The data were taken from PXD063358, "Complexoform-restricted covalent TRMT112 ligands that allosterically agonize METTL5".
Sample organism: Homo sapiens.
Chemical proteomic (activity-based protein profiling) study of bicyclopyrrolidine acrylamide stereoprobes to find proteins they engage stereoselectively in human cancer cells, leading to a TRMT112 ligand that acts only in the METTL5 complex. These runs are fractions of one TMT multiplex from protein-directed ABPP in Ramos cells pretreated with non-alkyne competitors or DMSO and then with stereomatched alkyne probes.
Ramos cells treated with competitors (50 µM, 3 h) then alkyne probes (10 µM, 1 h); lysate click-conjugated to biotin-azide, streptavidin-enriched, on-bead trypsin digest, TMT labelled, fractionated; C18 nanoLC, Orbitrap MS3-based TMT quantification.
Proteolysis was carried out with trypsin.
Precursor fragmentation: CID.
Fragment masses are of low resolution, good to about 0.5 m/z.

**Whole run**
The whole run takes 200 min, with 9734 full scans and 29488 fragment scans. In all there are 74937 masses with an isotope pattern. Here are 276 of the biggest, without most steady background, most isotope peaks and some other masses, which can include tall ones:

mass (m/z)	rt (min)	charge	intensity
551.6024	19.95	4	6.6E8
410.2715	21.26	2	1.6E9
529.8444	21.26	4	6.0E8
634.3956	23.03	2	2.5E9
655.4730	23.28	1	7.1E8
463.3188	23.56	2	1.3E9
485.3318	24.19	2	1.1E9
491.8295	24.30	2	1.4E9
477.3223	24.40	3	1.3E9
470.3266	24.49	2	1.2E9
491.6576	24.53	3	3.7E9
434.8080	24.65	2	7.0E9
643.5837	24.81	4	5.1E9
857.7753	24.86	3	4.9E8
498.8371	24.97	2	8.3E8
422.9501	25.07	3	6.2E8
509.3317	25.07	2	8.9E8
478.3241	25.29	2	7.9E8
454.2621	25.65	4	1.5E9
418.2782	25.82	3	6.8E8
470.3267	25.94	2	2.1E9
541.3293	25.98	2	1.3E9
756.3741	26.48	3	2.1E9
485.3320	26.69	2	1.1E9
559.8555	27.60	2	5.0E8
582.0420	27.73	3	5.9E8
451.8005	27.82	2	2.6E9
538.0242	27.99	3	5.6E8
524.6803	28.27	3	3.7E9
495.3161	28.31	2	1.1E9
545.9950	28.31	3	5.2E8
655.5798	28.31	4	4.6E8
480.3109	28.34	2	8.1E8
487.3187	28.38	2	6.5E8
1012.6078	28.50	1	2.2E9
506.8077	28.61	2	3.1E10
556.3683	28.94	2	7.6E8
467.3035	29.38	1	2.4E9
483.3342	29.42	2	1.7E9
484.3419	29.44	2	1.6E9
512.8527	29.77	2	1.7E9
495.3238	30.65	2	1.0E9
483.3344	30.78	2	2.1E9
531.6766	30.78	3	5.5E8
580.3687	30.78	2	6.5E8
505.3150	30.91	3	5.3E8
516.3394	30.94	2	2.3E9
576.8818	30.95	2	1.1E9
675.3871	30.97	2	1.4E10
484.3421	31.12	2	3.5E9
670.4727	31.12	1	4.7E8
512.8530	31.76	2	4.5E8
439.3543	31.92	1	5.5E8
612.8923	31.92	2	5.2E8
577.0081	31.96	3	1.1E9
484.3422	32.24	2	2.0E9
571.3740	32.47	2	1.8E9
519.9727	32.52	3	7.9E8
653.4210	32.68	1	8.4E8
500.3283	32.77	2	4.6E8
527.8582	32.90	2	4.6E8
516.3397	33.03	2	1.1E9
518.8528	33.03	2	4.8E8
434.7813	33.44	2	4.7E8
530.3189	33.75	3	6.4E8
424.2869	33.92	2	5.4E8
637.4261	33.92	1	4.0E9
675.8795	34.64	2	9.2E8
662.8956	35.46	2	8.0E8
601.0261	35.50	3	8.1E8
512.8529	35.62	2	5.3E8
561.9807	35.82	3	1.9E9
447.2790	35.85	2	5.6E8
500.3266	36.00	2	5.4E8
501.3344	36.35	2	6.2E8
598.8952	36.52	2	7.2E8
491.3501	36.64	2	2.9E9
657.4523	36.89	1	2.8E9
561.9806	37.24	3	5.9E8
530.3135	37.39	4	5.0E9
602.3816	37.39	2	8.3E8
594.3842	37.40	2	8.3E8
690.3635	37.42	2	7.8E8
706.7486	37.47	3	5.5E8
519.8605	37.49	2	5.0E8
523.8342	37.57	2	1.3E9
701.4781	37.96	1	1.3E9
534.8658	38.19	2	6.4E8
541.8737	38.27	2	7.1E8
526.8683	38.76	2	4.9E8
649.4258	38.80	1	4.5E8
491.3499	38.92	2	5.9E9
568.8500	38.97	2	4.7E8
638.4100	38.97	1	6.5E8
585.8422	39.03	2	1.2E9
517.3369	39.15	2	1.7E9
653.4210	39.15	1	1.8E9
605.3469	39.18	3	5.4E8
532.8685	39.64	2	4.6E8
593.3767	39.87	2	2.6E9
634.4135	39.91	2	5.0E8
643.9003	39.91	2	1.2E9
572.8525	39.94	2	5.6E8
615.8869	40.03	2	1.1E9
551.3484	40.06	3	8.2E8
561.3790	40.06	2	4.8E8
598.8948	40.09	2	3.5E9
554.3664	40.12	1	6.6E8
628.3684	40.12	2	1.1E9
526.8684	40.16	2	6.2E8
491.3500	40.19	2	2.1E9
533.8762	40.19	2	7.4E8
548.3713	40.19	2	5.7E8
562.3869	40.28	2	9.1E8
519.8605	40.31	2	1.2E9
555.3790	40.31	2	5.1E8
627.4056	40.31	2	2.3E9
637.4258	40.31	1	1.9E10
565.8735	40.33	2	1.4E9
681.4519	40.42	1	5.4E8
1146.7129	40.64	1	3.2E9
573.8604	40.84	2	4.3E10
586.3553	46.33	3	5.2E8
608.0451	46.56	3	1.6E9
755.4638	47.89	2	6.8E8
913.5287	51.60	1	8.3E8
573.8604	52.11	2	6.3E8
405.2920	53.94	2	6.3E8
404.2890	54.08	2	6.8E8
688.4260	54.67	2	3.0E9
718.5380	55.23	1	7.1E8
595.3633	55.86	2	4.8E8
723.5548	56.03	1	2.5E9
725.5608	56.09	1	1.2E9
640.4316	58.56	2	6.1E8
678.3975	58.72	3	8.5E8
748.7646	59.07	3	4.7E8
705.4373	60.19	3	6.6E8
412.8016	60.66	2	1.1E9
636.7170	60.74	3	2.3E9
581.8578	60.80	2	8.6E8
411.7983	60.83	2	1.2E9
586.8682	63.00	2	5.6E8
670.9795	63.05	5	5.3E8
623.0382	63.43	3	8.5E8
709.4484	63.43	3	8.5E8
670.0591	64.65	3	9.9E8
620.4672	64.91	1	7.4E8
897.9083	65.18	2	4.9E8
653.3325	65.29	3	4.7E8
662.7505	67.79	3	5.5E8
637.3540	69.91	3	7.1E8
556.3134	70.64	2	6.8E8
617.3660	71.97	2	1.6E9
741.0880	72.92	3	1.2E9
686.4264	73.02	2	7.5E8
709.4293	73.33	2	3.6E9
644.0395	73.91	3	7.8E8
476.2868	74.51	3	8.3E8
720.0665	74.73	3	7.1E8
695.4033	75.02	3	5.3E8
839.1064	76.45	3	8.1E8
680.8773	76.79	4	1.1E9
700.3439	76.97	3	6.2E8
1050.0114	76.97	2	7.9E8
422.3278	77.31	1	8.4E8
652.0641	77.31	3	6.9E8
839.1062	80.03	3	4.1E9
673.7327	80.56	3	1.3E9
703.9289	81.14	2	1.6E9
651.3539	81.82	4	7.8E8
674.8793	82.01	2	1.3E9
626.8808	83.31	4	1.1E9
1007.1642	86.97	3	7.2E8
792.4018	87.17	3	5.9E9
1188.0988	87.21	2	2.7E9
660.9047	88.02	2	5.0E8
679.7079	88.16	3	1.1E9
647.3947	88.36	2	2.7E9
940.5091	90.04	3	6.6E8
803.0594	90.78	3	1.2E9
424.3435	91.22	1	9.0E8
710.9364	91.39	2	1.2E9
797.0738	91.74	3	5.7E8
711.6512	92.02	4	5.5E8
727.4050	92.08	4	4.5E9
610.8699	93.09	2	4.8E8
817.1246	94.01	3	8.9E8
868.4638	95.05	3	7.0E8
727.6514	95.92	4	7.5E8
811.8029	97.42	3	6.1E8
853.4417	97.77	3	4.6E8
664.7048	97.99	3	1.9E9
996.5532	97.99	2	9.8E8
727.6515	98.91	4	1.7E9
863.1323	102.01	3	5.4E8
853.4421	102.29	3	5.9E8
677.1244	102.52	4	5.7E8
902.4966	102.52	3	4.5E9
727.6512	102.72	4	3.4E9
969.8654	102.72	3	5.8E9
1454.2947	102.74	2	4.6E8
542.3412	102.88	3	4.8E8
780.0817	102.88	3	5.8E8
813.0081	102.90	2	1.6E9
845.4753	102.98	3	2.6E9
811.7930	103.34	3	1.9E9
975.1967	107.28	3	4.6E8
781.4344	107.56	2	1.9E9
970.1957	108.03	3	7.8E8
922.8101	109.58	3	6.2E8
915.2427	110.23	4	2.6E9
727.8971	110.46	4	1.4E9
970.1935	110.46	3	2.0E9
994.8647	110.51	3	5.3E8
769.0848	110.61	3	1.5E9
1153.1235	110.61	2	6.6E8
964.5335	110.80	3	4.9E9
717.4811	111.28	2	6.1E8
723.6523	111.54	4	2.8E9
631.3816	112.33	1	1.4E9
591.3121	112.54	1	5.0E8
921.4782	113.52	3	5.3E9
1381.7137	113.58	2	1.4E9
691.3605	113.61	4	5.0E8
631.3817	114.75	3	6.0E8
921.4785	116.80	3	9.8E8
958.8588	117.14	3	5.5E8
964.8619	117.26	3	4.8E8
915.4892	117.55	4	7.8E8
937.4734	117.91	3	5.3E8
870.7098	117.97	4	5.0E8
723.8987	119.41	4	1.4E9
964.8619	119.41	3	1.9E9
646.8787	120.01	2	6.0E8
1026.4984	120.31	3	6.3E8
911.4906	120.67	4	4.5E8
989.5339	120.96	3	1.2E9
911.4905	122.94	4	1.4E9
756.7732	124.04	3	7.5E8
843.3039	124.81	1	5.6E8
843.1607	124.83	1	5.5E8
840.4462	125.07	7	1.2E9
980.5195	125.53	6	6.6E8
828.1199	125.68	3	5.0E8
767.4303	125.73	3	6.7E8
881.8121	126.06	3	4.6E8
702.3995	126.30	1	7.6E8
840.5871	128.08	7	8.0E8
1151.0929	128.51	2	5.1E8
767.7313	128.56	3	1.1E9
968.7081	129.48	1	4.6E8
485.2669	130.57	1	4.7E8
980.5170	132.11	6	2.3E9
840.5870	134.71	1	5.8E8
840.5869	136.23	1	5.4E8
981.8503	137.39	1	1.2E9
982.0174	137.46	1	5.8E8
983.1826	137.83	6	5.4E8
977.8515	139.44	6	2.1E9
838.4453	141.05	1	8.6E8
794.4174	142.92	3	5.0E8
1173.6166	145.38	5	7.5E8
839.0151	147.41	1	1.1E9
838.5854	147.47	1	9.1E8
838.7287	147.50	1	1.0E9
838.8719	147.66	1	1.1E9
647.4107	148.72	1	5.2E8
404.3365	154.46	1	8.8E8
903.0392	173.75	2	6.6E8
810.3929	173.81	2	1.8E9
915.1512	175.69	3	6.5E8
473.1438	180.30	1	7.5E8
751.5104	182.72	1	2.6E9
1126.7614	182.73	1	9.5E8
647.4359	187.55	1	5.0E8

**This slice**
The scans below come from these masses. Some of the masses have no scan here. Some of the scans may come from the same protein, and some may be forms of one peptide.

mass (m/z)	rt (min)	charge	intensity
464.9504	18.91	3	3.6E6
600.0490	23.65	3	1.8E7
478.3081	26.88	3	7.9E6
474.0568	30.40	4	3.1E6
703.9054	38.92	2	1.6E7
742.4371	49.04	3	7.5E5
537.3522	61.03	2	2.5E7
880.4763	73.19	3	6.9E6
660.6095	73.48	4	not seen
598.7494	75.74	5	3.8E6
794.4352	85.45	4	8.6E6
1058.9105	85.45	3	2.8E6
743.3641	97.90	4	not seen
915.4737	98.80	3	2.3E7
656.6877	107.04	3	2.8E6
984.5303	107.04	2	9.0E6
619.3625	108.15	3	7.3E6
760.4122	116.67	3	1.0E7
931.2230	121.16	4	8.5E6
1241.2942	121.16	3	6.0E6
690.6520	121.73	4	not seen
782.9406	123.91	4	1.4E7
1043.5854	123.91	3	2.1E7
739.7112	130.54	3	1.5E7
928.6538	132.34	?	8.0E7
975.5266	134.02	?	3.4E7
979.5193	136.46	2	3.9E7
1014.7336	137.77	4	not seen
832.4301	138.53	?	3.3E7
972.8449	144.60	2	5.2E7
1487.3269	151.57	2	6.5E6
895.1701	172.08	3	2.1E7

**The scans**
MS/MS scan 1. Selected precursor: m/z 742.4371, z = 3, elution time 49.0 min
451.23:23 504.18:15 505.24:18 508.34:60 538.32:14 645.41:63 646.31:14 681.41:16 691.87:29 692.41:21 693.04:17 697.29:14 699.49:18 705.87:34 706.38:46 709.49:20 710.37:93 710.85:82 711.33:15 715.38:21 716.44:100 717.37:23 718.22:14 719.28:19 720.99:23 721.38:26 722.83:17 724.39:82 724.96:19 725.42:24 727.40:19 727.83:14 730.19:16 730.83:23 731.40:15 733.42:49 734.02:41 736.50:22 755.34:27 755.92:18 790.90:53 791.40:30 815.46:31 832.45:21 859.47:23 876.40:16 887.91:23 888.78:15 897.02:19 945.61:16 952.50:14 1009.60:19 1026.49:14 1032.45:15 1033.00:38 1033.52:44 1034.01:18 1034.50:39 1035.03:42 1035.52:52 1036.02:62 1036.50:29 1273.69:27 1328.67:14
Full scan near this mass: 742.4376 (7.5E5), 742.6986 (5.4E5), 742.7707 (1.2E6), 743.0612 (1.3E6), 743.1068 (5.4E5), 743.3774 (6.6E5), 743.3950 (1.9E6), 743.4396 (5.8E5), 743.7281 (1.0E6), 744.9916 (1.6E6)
Peak identities: 451.23 y1 +K[+304.2071], 508.34 y2 +G, 645.41 y3 +H, 716.44 y4 +A, 815.46 y5 +V, 952.50 y6 +H, 1009.60 y7 +G, 897.02 y15++, 832.45 b5, 945.61 b6 +I, 1273.69 b10, 706.38 b11++ +H, 755.92 b12++ +V, 790.90 b13++ +A, 859.47 b14++ +H, 736.50 precursor-H2O+++, 646.31 y3 isotope, 717.37 y4 isotope
Interpretation: [+304.2071]-QATINIGTIGHVAHGK[+304.2071]
Reliability: firm

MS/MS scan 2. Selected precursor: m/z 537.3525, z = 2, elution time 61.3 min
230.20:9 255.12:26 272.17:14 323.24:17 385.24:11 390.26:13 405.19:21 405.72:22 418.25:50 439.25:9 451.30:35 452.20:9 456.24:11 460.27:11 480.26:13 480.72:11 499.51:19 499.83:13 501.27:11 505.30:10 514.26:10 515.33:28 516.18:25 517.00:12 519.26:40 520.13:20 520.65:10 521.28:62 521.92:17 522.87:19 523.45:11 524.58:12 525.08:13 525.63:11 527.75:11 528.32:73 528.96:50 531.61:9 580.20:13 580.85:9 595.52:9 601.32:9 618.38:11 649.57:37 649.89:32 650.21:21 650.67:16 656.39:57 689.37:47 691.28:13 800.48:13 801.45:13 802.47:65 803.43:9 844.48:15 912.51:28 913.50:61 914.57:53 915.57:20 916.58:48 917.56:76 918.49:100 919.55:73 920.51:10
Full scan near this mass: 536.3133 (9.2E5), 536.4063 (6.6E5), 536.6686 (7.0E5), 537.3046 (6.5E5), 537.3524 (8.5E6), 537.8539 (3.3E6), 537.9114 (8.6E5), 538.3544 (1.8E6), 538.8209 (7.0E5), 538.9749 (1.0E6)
Peak identities: 272.17 y2 +PR, 385.24 y3 +L, 456.24 y4 +A, 656.39 y6 +TV, 418.25 b1 +[+304.2071]-I, 519.26 b2 +T, 618.38 b3 +V, 689.37 b4 +A, 802.47 b5 +L, 255.12 y2-NH3, 439.25 y4-NH3, 501.27 b2-H2O, 390.26 a1, 528.32 precursor-H2O++, 803.43 b5 isotope
Interpretation: [+304.2071]-ITVALPR
Reliability: firm

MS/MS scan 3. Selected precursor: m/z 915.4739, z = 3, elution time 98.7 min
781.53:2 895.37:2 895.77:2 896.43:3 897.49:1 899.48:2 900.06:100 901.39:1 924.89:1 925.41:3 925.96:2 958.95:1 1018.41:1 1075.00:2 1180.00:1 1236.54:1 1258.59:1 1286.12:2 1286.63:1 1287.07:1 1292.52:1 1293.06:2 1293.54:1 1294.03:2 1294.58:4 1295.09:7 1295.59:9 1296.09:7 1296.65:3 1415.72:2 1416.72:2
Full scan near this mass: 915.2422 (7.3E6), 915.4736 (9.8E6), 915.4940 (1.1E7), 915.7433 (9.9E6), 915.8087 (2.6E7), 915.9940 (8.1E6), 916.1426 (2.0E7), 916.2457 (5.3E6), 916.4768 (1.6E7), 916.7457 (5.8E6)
Peak identities: 925.41 y15++, 896.43 b6, 1075.00 b16++, 897.49 b6 isotope
Interpretation: [+304.2071]-AQYGGDNYRPFC[+57.0215]TEALPLLVR
Reliability: good

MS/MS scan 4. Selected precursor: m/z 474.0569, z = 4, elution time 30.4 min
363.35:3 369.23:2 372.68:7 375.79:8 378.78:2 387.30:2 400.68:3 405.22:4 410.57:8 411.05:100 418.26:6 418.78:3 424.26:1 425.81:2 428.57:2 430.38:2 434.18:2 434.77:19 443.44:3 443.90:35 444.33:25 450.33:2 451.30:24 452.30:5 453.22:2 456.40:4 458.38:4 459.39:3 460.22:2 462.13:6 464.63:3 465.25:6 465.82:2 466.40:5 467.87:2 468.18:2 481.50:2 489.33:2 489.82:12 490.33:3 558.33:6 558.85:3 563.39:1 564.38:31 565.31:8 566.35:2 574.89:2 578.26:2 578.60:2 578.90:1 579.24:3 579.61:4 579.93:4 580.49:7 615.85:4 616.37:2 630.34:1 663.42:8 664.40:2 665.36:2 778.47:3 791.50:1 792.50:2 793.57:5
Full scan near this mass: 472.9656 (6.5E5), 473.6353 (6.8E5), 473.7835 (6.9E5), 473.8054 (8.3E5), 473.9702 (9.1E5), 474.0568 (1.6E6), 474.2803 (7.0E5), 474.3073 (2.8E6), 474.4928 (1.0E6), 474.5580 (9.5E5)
Peak identities: 451.30 y1 +K[+304.2071], 564.38 y2 +L, 663.42 y3 +V, 778.47 y4 +D, 489.82 b3++ +[+304.2071]-K[+304.2071]LQ, 411.05 b5+++ +HD, 443.90 b6+++ +V, 452.30 y1 isotope, 565.31 y2 isotope, 664.40 y3 isotope
Interpretation: [+304.2071]-K[+304.2071]LQHDVLK[+304.2071]
Reliability: firm

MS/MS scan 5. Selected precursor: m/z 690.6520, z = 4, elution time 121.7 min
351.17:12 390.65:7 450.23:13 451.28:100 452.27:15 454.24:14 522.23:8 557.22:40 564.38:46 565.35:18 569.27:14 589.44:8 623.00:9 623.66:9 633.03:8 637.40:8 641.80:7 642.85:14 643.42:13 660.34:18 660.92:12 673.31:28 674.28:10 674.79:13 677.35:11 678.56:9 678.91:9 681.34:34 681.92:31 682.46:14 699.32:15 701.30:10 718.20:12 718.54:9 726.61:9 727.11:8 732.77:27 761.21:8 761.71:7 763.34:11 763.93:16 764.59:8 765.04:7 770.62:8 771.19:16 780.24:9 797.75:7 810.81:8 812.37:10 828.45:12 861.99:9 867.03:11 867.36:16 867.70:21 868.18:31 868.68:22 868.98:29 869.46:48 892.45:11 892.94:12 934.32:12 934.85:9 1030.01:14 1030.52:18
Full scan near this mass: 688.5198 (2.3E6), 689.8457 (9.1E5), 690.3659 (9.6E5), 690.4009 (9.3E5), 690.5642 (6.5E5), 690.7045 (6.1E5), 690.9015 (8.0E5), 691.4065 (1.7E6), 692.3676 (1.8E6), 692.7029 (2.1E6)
Peak identities: 451.28 y1 +K[+304.2071], 564.38 y2 +L, 701.30 y3 +H, 681.92 y8++, 869.46 y11++ +DFI, 642.85 b6++, 892.45 b10++, 1030.01 b12++ +FQ, 770.62 b14+++ +HL, 452.27 y1 isotope, 565.35 y2 isotope
Interpretation: [+304.2071]-K[+304.2071]ALTDFIQEEFQHLK[+304.2071]
Reliability: firm

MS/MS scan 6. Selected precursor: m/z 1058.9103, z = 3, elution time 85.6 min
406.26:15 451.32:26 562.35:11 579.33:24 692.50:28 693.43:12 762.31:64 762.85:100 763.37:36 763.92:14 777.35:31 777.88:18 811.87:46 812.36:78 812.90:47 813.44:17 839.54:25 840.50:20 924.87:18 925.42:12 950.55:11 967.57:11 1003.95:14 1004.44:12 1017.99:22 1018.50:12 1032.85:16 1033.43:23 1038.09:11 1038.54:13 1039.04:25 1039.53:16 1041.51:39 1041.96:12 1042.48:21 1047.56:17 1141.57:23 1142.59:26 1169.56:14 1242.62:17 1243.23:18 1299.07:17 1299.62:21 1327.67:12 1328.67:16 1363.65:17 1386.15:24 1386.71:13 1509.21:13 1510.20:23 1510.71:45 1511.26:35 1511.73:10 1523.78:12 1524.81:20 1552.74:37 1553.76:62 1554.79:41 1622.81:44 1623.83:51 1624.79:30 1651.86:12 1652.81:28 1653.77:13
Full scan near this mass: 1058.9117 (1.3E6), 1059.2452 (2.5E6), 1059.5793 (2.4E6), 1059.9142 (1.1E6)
Peak identities: 451.32 y1 +K[+304.2071], 579.33 y2 +Q, 692.50 y3 +L, 839.54 y4 +F, 967.57 y5 +Q, 1141.57 y7 +SS, 1327.67 y8 +W, 1552.74 y10 +PQ, 777.35 y10++, 1651.86 y11 +V, 406.26 b1 +[+304.2071]-T, 1523.78 b8, 762.85 b8++, 1622.81 b9 +V, 812.36 b9++, 924.87 b11++ +PQ, 1017.99 b12++ +W, 1242.62 b16++, 1299.07 b17++ +L, 562.35 y2-NH3, 950.55 y5-NH3, 1047.56 y15-H2O++, 693.43 y3 isotope, 1623.83 b9 isotope
Interpretation: [+304.2071]-TPQK[+304.2071]EESDVPQWSSQFLQK[+304.2071]
Reliability: firm

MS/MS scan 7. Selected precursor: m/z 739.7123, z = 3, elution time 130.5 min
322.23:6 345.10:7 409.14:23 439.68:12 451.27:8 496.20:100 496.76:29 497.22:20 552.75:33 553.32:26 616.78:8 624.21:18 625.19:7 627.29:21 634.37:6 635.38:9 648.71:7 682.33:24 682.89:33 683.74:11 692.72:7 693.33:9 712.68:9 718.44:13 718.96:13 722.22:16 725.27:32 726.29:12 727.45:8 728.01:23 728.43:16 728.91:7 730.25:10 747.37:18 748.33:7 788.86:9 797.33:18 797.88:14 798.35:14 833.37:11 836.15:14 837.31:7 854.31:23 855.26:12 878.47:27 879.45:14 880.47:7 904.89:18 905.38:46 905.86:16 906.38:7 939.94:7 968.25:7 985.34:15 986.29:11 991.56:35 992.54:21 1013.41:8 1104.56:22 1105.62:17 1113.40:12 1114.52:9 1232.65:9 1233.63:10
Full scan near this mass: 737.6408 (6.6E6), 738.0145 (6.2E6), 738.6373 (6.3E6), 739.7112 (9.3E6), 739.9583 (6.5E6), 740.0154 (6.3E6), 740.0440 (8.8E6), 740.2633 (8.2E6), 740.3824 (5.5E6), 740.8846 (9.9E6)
Peak identities: 322.23 y2 +M[+15.9949]R, 409.14 y3 +S, 496.20 y4 +S, 624.21 y5 +Q, 725.27 y6 +T, 854.31 y7 +E, 985.34 y8 +M, 1113.40 y9 +Q, 634.37 b3 +[+304.2071]-SEL, 747.37 b4 +L, 878.47 b5 +M, 991.56 b6 +I, 1104.56 b7 +I, 552.75 b7++, 1232.65 b8 +Q, 616.78 b8++, 682.33 b9++ +M, 797.33 b11++ +ET, 905.38 b13++ +QS, 968.25 y8-NH3, 625.19 y5 isotope, 726.29 y6 isotope, 748.33 b4 isotope, 855.26 y7 isotope, 879.45 b5 isotope, 986.29 y8 isotope, 992.54 b6 isotope, 1105.62 b7 isotope, 1114.52 y9 isotope
Interpretation: [+304.2071]-SELLMIIQMETQSSM[+15.9949]R
Reliability: firm

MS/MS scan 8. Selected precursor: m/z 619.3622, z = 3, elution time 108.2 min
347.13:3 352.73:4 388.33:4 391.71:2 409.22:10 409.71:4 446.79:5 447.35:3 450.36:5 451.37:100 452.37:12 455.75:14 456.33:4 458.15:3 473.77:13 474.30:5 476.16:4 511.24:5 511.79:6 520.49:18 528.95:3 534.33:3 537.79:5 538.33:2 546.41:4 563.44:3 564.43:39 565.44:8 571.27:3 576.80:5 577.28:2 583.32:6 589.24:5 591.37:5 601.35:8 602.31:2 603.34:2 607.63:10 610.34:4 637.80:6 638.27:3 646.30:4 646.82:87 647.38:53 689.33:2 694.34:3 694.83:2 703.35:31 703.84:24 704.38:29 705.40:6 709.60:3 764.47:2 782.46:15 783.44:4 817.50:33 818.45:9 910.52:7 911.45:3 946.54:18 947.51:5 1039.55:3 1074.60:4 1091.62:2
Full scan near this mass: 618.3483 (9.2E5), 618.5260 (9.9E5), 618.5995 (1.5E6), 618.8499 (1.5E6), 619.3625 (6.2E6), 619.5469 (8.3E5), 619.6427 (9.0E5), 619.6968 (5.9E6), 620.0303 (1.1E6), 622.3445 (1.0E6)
Peak identities: 451.37 y1 +K[+304.2071], 564.43 y2 +L, 782.46 y3 +W[+31.9898], 910.52 y4 +Q, 455.75 y4++, 1039.55 y5 +E, 520.49 y5++, 576.80 y6++ +L, 534.33 b3 +[+304.2071]-GTA, 591.37 b4 +G, 352.73 b5++ +L, 817.50 b6 +L, 409.22 b6++, 946.54 b7 +E, 473.77 b7++, 1074.60 b8 +Q, 537.79 b8++, 646.82 b9++ +W[+31.9898], 703.35 b10++ +L, 546.41 y2-H2O, 764.47 y3-H2O, 452.37 y1 isotope, 565.44 y2 isotope, 783.44 y3 isotope, 818.45 b6 isotope, 911.45 y4 isotope, 947.51 b7 isotope
Interpretation: [+304.2071]-GTAGLLEQW[+31.9898]LK[+304.2071]
Reliability: good

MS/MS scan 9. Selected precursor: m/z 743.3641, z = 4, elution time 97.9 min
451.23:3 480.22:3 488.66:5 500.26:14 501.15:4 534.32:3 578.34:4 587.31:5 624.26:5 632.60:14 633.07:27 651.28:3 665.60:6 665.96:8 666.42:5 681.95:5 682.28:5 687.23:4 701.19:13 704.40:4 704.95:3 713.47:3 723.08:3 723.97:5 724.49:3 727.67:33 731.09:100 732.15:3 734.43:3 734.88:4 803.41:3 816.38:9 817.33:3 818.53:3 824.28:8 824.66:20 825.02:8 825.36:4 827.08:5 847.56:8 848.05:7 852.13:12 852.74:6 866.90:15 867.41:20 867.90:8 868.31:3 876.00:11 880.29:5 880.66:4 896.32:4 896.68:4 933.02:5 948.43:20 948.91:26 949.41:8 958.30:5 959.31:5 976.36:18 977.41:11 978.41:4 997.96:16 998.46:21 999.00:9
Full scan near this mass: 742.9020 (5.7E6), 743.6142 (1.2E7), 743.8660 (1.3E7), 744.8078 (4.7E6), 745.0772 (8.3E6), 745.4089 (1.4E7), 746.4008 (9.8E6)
Peak identities: 500.26 y4, 587.31 y5 +S, 701.19 y6 +N, 816.38 y7 +D, 976.36 y8 +C[+57.0215], 867.41 b11++, 948.91 b12++ +Y, 998.46 b13++ +V, 501.15 y4 isotope, 817.33 y7 isotope, 977.41 y8 isotope
Interpretation: [+304.2071]-YAEYFLRPM[+15.9949]LQYVC[+57.0215]DNSPEVR
Reliability: firm

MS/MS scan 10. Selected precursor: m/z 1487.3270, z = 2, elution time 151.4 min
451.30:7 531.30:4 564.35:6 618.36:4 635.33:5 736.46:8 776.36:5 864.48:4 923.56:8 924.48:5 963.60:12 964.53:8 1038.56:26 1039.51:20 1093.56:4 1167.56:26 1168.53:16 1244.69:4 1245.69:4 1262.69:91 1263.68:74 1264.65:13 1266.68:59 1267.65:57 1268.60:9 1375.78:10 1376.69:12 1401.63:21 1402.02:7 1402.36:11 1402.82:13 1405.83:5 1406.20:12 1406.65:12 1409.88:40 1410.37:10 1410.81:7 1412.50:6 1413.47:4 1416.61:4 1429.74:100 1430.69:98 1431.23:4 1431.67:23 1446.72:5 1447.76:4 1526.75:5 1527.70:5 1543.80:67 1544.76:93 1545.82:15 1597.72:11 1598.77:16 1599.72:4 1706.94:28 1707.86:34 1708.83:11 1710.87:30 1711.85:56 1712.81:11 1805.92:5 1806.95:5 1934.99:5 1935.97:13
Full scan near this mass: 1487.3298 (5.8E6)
Peak identities: 451.30 y1 +K[+304.2071], 564.35 y2 +I, 635.33 y3 +A, 736.46 y4 +T, 864.48 y5 +Q, 963.60 y6 +V, 1262.69 y9 +PSD, 1375.78 y10 +L, 1446.72 y11 +A, 1543.80 y12 +P, 1706.94 y13 +Y, 1805.92 y14 +V, 1934.99 y15 +E, 531.30 b2 +[+304.2071]-LL, 776.36 b5 +SSA, 923.56 b6 +F, 1038.56 b7 +D, 1167.56 b8 +E, 1266.68 b9 +V, 1429.74 b10 +Y, 1526.75 b11 +P, 1597.72 b12 +A, 1710.87 b13 +L, 1244.69 y9-H2O, 1245.69 y9-NH3, 1401.63 a10, 924.48 b6 isotope, 964.53 y6 isotope, 1039.51 b7 isotope, 1168.53 b8 isotope, 1263.68 y9 isotope, 1267.65 b9 isotope, 1430.69 b10 isotope, 1447.76 y11 isotope, 1707.86 y13 isotope, 1806.95 y14 isotope
Interpretation: [+304.2071]-LLSSAFDEVYPALPSDVQTAIK[+304.2071] selected as M+1
Reliability: firm

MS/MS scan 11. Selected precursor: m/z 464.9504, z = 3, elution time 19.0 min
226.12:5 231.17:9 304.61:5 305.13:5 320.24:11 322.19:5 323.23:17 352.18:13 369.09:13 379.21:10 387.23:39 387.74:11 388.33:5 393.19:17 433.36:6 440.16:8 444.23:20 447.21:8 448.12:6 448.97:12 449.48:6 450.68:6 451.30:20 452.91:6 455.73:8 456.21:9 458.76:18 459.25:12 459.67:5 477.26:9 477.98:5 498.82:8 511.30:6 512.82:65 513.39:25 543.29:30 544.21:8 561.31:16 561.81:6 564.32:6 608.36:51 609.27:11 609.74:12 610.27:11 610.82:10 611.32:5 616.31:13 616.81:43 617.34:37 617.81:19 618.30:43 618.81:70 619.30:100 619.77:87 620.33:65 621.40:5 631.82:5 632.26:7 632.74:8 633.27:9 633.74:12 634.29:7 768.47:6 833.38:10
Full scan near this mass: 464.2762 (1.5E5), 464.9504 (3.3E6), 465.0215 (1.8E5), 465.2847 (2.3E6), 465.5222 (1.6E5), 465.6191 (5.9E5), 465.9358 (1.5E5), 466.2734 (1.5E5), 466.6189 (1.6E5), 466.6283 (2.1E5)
Peak identities: 440.16 y4, 511.30 y5 +A, 608.36 y6 +P, 304.61 y6++, 833.38 y8 +PQ, 231.17 b1++ +[+304.2071]-R, 393.19 b4++ +VPQ, 477.26 b6++ +PA, 512.82 b7++ +A, 561.31 b8++ +P, 609.74 b9++ +P, 352.18 y3-NH3, 543.29 b2-NH3, 768.47 b4-NH3, 369.09 y3 or y7++, 459.25 precursor-H2O+++, 544.21 b2-NH3 isotope, 609.27 y6 isotope
Interpretation: [+304.2071]-RVPQPAAPPR
Reliability: firm

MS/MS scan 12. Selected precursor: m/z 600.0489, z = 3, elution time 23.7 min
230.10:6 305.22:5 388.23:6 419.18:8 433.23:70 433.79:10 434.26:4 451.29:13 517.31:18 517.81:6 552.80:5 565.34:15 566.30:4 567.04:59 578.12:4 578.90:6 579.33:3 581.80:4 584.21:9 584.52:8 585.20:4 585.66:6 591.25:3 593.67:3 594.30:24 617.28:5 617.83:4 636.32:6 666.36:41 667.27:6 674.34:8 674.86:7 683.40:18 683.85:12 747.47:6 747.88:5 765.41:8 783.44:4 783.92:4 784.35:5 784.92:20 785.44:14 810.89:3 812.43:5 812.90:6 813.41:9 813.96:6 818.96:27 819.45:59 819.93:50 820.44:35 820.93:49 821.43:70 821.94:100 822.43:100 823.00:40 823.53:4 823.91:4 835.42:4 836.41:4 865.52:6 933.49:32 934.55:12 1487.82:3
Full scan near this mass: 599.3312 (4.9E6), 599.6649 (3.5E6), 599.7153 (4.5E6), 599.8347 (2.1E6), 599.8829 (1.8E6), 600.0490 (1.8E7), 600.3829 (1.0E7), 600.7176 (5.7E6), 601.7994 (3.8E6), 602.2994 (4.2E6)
Peak identities: 451.29 y1 +K[+304.2071], 565.34 y2 +N, 666.36 y3 +T, 765.41 y4 +V, 836.41 y5 +A, 419.18 y5++, 933.49 y6 +P, 683.40 y7++ +K[+304.2071], 865.52 b2 +[+304.2071]-QK[+304.2071], 433.79 b2++, 517.31 b4++ +PA, 567.04 b5++ +V, 617.28 b6++ +T, 747.47 y4-H2O, 819.45 y5-NH3, 433.23 b1 or y1-H2O, 594.30 precursor-H2O+++, 566.30 y2 isotope, 667.27 y3 isotope
Interpretation: [+304.2071]-QK[+304.2071]PAVTNK[+304.2071]
Reliability: firm

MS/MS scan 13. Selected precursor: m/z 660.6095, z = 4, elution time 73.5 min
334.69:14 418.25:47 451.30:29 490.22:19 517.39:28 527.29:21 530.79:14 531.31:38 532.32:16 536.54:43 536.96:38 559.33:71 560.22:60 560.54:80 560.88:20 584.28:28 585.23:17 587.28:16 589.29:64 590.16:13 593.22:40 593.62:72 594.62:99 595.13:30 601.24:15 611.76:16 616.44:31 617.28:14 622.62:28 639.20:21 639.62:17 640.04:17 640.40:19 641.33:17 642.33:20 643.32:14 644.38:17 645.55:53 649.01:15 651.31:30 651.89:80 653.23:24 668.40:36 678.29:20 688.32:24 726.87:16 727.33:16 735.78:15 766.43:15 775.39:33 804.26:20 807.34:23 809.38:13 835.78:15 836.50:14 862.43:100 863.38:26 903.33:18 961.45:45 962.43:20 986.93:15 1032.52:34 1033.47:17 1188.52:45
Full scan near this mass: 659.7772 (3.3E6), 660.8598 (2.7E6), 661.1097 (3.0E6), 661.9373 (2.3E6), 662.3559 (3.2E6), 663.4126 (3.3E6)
Peak identities: 490.22 y4, 589.29 y5 +V, 688.32 y6 +V, 775.39 y7 +S, 862.43 y8 +S, 961.45 y9 +V, 1032.52 y10 +A, 986.93 y18++, 418.25 b1 +[+304.2071]-L, 531.31 b2 +I, 668.40 b3 +H, 334.69 b3++, 611.76 b8++, 536.96 b11+++ +TFH, 560.54 b12+++ +A, 593.62 b13+++ +V, 622.62 b14+++ +S, 726.87 b10-H2O++, 532.32 b2 isotope, 590.16 y5 isotope, 863.38 y8 isotope, 962.43 y9 isotope, 1033.47 y10 isotope
Interpretation: [+304.2071]-LIHPTENITFHAVSSVVNNSR
Reliability: firm

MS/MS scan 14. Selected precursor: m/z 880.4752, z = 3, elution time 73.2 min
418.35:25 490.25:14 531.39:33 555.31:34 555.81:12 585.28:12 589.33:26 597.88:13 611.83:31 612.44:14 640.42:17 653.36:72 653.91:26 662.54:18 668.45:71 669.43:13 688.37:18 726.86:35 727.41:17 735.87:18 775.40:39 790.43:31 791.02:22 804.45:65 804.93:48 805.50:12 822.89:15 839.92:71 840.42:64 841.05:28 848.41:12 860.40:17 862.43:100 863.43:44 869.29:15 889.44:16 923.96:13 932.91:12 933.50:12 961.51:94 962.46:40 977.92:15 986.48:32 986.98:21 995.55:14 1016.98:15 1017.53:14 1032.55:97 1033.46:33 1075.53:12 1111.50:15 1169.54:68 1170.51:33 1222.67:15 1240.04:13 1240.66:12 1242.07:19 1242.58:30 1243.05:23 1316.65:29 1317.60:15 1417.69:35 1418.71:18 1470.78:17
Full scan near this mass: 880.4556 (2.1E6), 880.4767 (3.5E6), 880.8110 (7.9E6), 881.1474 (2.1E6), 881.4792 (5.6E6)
Same neutral mass as scan 13, in a different charge state and at about the same time. The peaks in common include that scan's y4, y5, y6, y7, y8, y9, y10 and y18++.
Peak identities: 490.25 y4, 589.33 y5 +V, 688.37 y6 +V, 775.40 y7 +S, 862.43 y8 +S, 961.51 y9 +V, 1032.55 y10 +A, 1169.54 y11 +H, 585.28 y11++, 1316.65 y12 +F, 1417.69 y13 +T, 822.89 y15++ +NI, 986.48 y18++ +PTE, 1111.50 y20++ +IH, 418.35 b1 +[+304.2071]-L, 531.39 b2 +I, 668.45 b3 +H, 995.55 b6 +PTE, 555.31 b7++ +N, 1222.67 b8 +I, 611.83 b8++, 662.54 b9++ +T, 1470.78 b10 +F, 735.87 b10++, 804.45 b11++ +H, 839.92 b12++ +A, 889.44 b13++ +V, 933.50 b14++ +S, 1075.53 b17++ +SVV, 726.86 b10-H2O++, 923.96 b14-H2O++, 640.42 a3, 1017.53 b16-NH3++ or b16-H2O++, 669.43 b3 isotope, 863.43 y8 isotope, 962.46 y9 isotope, 1033.46 y10 isotope, 1170.51 y11 isotope, 1317.60 y12 isotope, 1418.71 y13 isotope
Interpretation: [+304.2071]-LIHPTENITFHAVSSVVNNSR
Reliability: firm

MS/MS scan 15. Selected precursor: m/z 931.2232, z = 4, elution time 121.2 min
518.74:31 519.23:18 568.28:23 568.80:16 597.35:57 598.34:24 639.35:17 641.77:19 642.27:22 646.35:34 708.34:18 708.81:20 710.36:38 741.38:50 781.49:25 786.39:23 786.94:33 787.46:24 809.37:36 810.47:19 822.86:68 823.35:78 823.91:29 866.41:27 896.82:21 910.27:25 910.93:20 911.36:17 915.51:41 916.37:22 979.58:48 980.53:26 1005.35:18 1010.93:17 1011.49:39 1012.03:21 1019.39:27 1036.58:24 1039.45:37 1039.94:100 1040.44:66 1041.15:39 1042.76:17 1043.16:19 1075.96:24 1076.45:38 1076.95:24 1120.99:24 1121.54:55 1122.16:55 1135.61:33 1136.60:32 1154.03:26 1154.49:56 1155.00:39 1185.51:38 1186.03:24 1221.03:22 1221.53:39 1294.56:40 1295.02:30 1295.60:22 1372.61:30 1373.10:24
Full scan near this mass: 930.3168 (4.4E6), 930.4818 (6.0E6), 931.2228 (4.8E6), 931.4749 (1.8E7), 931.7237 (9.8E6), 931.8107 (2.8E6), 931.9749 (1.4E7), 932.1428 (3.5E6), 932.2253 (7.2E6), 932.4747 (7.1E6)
Peak identities: 597.35 y5, 710.36 y6 +L, 781.49 y7 +A, 1011.49 y9 +TE, 708.34 y12++ +PFC[+57.0215], 786.39 y13++ +R, 1010.93 y17++, 1039.94 y18++ +G, 1121.54 y19++ +Y, 1185.51 y20++ +Q, 1221.03 y21++ +A, 1294.56 y22++ +M[+15.9949], 1372.61 y24++ +GV, 646.35 b4, 809.37 b5 +Y, 866.41 b6 +G, 979.58 b7 +L, 1036.58 b8 +G, 1135.61 b9 +V, 1076.45 b18++, 1154.49 b19++ +R, 598.34 y5 isotope, 810.47 b5 isotope, 980.53 b7 isotope
Interpretation: [+304.2071]-QAAAYGLGVM[+15.9949]AQYGGDNYRPFC[+57.0215]TEALPLLVR
Reliability: firm

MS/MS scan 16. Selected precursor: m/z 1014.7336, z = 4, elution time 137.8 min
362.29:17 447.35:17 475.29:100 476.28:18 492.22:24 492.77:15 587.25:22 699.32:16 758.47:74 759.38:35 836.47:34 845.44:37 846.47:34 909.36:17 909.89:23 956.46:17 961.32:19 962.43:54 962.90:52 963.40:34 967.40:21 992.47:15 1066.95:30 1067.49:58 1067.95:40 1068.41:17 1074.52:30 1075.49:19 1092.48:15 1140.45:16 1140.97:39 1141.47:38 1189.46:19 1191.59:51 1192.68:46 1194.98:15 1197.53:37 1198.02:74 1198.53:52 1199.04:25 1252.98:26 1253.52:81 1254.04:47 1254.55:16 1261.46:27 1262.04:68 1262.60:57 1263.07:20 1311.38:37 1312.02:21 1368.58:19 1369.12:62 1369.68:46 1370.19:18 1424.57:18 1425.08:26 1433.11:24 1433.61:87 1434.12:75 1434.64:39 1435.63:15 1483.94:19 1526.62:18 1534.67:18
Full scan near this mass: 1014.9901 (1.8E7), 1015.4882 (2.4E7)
Peak identities: 699.32 y5, 836.47 y6 +H, 992.47 y8 +GV, 909.89 y16++, 967.40 y17++ +D, 1067.49 y19++ +LS, 1140.97 y20++ +F, 1198.02 y21++ +N, 1262.04 y22++ +Q, 1311.38 y23++ +V, 1369.12 y24++ +D, 1526.62 y27++ +SVE, 362.29 b1 +[+304.2071]-G, 475.29 b2 +L, 758.47 b4 +PW, 845.44 b5 +S, 1092.48 b7 +C[+57.0215]S, 1534.67 b11, 1074.52 b7-H2O, 447.35 a2, 1191.59 y11 or b8, 1433.11 y25++ or b22++, 476.28 b2 isotope, 759.38 b4 isotope, 1075.49 b7-H2O isotope
Interpretation: [+304.2071]-GLPWSC[+57.0215]SVEDVQNFLSDC[+57.0215]TIHDGAAGVHFIYTR
Reliability: firm

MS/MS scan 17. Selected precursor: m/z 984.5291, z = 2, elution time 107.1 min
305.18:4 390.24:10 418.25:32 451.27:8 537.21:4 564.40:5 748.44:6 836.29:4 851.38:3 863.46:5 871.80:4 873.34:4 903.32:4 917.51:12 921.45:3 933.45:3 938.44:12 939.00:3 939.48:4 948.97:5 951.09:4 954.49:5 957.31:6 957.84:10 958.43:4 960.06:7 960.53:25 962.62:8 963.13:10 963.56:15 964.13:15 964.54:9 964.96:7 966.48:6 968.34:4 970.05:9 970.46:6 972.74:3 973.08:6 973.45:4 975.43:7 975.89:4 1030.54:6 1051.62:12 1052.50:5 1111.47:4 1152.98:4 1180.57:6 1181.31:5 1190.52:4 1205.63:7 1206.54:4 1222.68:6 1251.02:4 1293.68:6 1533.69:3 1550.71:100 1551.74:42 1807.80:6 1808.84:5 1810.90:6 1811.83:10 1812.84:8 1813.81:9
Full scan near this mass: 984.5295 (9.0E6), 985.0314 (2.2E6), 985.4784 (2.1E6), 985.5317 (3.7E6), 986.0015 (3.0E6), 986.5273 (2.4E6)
Peak identities: 537.21 y5, 851.38 y8 +QSV, 938.44 y9 +S, 1051.62 y10 +I, 1180.57 y11 +E, 1293.68 y12 +L, 1550.71 y14 +PC[+57.0215], 418.25 b1 +[+304.2071]-L, 917.51 b5, 1030.54 b6 +I, 921.45 y9-NH3, 1533.69 y14-NH3, 390.24 a1, 1052.50 y10 isotope, 1551.74 y14 isotope
Interpretation: [+304.2071]-LPC[+57.0215]LEISQSVTGFGR
Reliability: firm

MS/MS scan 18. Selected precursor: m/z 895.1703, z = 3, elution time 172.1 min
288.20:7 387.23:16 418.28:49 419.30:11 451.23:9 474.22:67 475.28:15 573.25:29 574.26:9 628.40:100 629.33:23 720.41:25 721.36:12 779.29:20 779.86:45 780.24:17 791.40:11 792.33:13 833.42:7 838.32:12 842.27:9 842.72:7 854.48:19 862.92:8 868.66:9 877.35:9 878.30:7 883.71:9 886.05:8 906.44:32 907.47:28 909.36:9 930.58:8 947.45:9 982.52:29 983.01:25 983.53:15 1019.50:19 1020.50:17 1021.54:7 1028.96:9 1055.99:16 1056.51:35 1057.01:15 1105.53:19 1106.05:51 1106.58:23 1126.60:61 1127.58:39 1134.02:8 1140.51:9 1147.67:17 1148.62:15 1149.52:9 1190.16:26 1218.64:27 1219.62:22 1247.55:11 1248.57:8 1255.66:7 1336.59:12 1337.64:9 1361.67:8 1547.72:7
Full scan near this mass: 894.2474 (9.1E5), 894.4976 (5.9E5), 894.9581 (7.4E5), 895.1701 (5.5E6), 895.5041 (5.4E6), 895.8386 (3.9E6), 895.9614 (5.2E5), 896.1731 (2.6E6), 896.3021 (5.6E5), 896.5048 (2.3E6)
Peak identities: 288.20 y2 +LR, 387.23 y3 +V, 474.22 y4 +S, 573.25 y5 +V, 720.41 y6 +F, 791.40 y7 +A, 906.44 y8 +D, 1019.50 y9 +L, 1147.67 y10 +Q, 1218.64 y11 +A, 779.86 y14++ +PLE, 1028.96 y19++, 1134.02 y21++ +PL, 418.28 b1 +[+304.2071]-L, 628.40 b3 +PL, 854.48 b5 +PE, 1126.60 b8 +QGS, 1336.59 b10 +PL, 833.42 b13++ +EAQ, 947.45 b15++ +LD, 983.01 b16++ +A, 1056.51 b17++ +F, 1106.05 b18++ +V, 1255.66 b21++ +SVL, 419.30 b1 isotope, 475.28 y4 isotope, 574.26 y5 isotope, 629.33 b3 isotope, 721.36 y6 isotope, 1127.58 b8 isotope, 1148.62 y10 isotope, 1219.62 y11 isotope, 1337.64 b10 isotope
Interpretation: [+304.2071]-LPLPEQGSPLEAQLDAFVSVLR
Reliability: firm

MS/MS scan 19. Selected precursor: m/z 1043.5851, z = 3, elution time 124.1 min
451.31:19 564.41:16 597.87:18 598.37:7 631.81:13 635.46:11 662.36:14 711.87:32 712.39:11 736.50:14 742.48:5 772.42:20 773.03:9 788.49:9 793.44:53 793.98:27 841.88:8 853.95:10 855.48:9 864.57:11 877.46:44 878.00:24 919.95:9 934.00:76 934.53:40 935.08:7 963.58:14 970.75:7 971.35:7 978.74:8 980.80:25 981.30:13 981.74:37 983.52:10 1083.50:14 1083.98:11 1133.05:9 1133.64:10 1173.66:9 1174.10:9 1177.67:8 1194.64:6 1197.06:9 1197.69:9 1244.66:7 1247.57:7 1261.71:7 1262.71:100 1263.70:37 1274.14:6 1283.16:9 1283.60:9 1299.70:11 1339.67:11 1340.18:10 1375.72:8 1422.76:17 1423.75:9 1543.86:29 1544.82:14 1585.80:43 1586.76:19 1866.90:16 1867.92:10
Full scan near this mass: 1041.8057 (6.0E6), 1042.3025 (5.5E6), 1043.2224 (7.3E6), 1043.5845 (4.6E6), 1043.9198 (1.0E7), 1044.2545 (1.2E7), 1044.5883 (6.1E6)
Peak identities: 451.31 y1 +K[+304.2071], 564.41 y2 +I, 635.46 y3 +A, 736.50 y4 +T, 864.57 y5 +Q, 963.58 y6 +V, 1262.71 y9 +PSD, 631.81 y9++, 1375.72 y10 +L, 1543.86 y12 +PA, 772.42 y12++, 853.95 y13++ +Y, 1194.64 b8, 597.87 b8++, 662.36 b9++ +E, 1422.76 b10 +V, 711.87 b10++, 1585.80 b11 +Y, 793.44 b11++, 841.88 b12++ +P, 877.46 b13++ +A, 1866.90 b14 +L, 934.00 b14++, 1083.50 b17++ +PSD, 1133.05 b18++ +V, 1197.06 b19++ +Q, 1247.57 b20++ +T, 1283.16 b21++ +A, 1339.67 b22++ +I, 1244.66 y9-H2O, 1177.67 b8-NH3, 1274.14 b21-H2O++, 1263.70 y9 isotope, 1423.75 b10 isotope, 1544.82 y12 isotope, 1586.76 b11 isotope, 1867.92 b14 isotope
Interpretation: [+304.2071]-RLLSSAFDEVYPALPSDVQTAIK[+304.2071]
Reliability: firm

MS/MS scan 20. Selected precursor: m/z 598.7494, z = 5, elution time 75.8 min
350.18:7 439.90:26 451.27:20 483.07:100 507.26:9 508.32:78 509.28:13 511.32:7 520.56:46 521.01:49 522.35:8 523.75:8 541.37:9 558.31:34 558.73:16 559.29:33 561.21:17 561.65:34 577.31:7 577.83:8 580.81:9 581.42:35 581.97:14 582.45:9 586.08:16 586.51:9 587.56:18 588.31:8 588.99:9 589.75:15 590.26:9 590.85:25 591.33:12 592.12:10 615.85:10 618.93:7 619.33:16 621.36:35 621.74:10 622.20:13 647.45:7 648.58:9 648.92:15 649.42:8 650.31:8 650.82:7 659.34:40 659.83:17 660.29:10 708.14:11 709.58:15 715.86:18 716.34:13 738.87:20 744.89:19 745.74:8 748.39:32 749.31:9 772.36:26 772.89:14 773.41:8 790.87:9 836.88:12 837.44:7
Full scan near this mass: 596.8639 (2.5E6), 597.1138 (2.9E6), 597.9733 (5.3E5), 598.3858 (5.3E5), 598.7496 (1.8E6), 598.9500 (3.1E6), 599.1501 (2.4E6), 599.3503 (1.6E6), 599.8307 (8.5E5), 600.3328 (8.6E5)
Peak identities: 451.27 y1 +K[+304.2071], 508.32 y2 +G, 621.36 y3 +L, 523.75 y7++, 715.86 y11++, 772.36 y12++ +L, 748.39 b5, 590.85 b6++ +K[+304.2071], 558.31 y13+++ or b10+++, 659.34 y10++ or b7++, 836.88 y13++ or b10++, 509.28 y2 isotope, 749.31 b5 isotope
Interpretation: [+304.2071]-SAVADK[+304.2071]HELLSLASSNHLGK[+304.2071]
Reliability: firm

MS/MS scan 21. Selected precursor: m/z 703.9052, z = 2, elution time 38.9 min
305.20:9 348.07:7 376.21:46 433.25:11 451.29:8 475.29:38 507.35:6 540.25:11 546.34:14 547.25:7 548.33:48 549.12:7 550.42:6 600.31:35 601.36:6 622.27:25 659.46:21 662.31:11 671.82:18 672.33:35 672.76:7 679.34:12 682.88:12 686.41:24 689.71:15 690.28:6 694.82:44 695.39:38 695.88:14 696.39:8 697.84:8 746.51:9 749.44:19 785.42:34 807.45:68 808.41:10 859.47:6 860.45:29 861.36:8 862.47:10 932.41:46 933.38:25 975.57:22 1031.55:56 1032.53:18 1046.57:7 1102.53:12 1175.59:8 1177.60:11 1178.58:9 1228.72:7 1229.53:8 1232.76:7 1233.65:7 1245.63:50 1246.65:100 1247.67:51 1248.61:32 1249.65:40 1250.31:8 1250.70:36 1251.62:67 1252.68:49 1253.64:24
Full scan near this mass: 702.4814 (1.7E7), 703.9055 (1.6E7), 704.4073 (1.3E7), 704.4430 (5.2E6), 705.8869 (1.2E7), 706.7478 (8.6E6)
Peak identities: 600.31 y6, 785.42 y8 +GQ, 932.41 y9 +F, 1031.55 y10 +V, 376.21 b1 +[+304.2071]-A, 475.29 b2 +V, 622.27 b3 +F, 679.34 b4 +G, 807.45 b5 +Q, 975.57 b7 +PA, 1046.57 b8 +A, 1232.76 b10 +VS, 507.35 y10-H2O++, 662.31 b4-NH3, 694.82 precursor-H2O++, 601.36 y6 isotope, 808.41 b5 isotope, 933.38 y9 isotope, 1032.53 y10 isotope
Interpretation: [+304.2071]-AVFGQPAAVSR
Reliability: firm

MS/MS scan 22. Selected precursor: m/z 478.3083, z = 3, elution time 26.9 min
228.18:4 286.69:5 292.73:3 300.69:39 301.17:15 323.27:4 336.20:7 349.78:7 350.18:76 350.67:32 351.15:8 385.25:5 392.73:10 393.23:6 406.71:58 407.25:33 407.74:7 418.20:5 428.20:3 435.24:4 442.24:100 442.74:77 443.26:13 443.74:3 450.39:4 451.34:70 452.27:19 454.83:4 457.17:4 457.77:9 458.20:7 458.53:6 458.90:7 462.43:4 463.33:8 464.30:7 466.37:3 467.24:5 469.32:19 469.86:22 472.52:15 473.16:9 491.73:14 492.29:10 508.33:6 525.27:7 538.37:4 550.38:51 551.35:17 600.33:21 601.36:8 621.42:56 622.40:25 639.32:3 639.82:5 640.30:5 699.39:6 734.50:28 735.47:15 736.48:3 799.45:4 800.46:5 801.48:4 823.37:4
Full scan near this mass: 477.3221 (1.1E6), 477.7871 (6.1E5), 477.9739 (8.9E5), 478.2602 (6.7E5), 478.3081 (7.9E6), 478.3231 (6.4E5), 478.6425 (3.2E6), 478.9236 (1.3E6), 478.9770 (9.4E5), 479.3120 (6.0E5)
Peak identities: 451.34 y1 +K[+304.2071], 550.38 y2 +V, 621.42 y3 +A, 734.50 y4 +I, 463.33 b2 +[+304.2071]-TG, 600.33 b3 +H, 300.69 b3++, 699.39 b4 +V, 350.18 b4++, 406.71 b5++ +I, 442.24 b6++ +A, 491.73 b7++ +V, 435.24 a2, 472.52 precursor-H2O+++, 452.27 y1 isotope, 551.35 y2 isotope, 601.36 b3 isotope, 622.40 y3 isotope, 735.47 y4 isotope
Interpretation: [+304.2071]-TGHVIAVK[+304.2071]
Reliability: firm

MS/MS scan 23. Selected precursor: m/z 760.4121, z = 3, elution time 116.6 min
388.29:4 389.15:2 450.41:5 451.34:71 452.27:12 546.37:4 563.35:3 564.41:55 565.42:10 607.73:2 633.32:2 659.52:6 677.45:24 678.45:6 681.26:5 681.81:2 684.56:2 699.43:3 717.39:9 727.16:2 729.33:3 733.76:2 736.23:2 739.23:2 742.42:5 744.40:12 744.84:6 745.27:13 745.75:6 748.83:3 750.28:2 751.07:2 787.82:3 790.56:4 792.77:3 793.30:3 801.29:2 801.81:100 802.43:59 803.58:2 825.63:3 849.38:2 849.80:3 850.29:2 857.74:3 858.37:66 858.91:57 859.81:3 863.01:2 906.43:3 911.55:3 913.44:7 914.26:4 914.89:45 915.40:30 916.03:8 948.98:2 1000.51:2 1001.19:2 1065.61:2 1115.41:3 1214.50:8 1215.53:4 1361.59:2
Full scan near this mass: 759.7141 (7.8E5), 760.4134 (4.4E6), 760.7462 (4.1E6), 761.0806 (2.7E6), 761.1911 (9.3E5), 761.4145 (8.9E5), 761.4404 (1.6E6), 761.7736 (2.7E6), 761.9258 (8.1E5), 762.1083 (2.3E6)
Peak identities: 451.34 y1 +K[+304.2071], 564.41 y2 +L, 677.45 y3 +L, 790.56 y4 +L, 1065.61 y6 +M[+15.9949]Q, 913.44 b5, 1000.51 b6 +S, 1115.41 b7 +D, 1214.50 b8 +V, 607.73 b8++, 1361.59 b9 +M[+15.9949], 681.26 b9++, 745.27 b10++ +Q, 801.81 b11++ +L, 858.37 b12++ +L, 915.40 b13++ +L, 546.37 y2-H2O, 659.52 y3-H2O, 699.43 a3, 565.42 y2 isotope, 678.45 y3 isotope, 914.26 b5 isotope, 1215.53 b8 isotope
Interpretation: [+304.2071]-FM[+15.9949]QDASDVM[+15.9949]QLLLK[+304.2071]
Reliability: firm

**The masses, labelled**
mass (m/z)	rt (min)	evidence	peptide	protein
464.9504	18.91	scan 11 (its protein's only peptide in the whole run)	[+304.2071]-RVPQPAAPPR	MEF2B (rests on one peptide)
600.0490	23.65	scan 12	[+304.2071]-QK[+304.2071]PAVTNK[+304.2071]	POLR3B
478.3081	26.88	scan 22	[+304.2071]-TGHVIAVK[+304.2071]	MAP2K7
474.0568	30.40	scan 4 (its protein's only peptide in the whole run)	[+304.2071]-K[+304.2071]LQHDVLK[+304.2071]	MICU1 (rests on one peptide)
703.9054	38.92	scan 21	[+304.2071]-AVFGQPAAVSR	TOR4A
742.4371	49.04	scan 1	[+304.2071]-QATINIGTIGHVAHGK[+304.2071]	EIF2S3B (or a close relative)
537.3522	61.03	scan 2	[+304.2071]-ITVALPR	POLD1
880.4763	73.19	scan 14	[+304.2071]-LIHPTENITFHAVSSVVNNSR	HMCES
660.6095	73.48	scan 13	[+304.2071]-LIHPTENITFHAVSSVVNNSR	HMCES
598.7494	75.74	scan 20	[+304.2071]-SAVADK[+304.2071]HELLSLASSNHLGK[+304.2071]	EIF3H
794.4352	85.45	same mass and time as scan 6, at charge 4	[+304.2071]-TPQK[+304.2071]EESDVPQWSSQFLQK[+304.2071]	HMCES
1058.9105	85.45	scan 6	[+304.2071]-TPQK[+304.2071]EESDVPQWSSQFLQK[+304.2071]	HMCES
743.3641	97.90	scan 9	[+304.2071]-YAEYFLRPM[+15.9949]LQYVC[+57.0215]DNSPEVR	IPO5
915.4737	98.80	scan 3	[+304.2071]-AQYGGDNYRPFC[+57.0215]TEALPLLVR	IPO5
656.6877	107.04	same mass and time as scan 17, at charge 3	[+304.2071]-LPC[+57.0215]LEISQSVTGFGR	POLD1
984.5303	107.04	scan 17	[+304.2071]-LPC[+57.0215]LEISQSVTGFGR	POLD1
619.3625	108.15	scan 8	[+304.2071]-GTAGLLEQW[+31.9898]LK[+304.2071]	HMCES
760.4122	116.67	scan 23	[+304.2071]-FM[+15.9949]QDASDVM[+15.9949]QLLLK[+304.2071]	IPO5
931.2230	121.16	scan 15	[+304.2071]-QAAAYGLGVM[+15.9949]AQYGGDNYRPFC[+57.0215]TEALPLLVR	IPO5
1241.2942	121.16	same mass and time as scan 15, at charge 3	[+304.2071]-QAAAYGLGVM[+15.9949]AQYGGDNYRPFC[+57.0215]TEALPLLVR	IPO5
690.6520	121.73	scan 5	[+304.2071]-K[+304.2071]ALTDFIQEEFQHLK[+304.2071]	TAFAZZIN
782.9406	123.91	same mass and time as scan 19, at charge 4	[+304.2071]-RLLSSAFDEVYPALPSDVQTAIK[+304.2071]	IPO5
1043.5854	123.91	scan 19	[+304.2071]-RLLSSAFDEVYPALPSDVQTAIK[+304.2071]	IPO5
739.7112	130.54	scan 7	[+304.2071]-SELLMIIQMETQSSM[+15.9949]R	IPO5
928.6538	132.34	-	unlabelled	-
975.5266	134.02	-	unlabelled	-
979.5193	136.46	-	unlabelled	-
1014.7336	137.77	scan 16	[+304.2071]-GLPWSC[+57.0215]SVEDVQNFLSDC[+57.0215]TIHDGAAGVHFIYTR	HNRNPF
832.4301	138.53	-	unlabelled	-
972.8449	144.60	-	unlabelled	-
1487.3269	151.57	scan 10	[+304.2071]-LLSSAFDEVYPALPSDVQTAIK[+304.2071] selected as M+1	IPO5
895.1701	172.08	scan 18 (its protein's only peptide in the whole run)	[+304.2071]-LPLPEQGSPLEAQLDAFVSVLR	PALD1 (rests on one peptide)

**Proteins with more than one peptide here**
- Scans 2 and 17: 2 peptides of DNA polymerase delta catalytic subunit (POLD1, P28340). These scans cover residues 212-218 and 711-725 of its 1107 residues.
- Scans 3, 7, 9, 10, 15, 19 and 23: 7 peptides of Importin-5 (IPO5, O00410). These scans cover residues 68-106, 573-586 and 902-953 of its 1097 residues.
- Scans 6, 8, 13 and 14: 3 peptides of Abasic site processing protein HMCES (HMCES, Q96FZ2). These scans cover residues 240-260, 303-321 and 329-339 of its 354 residues.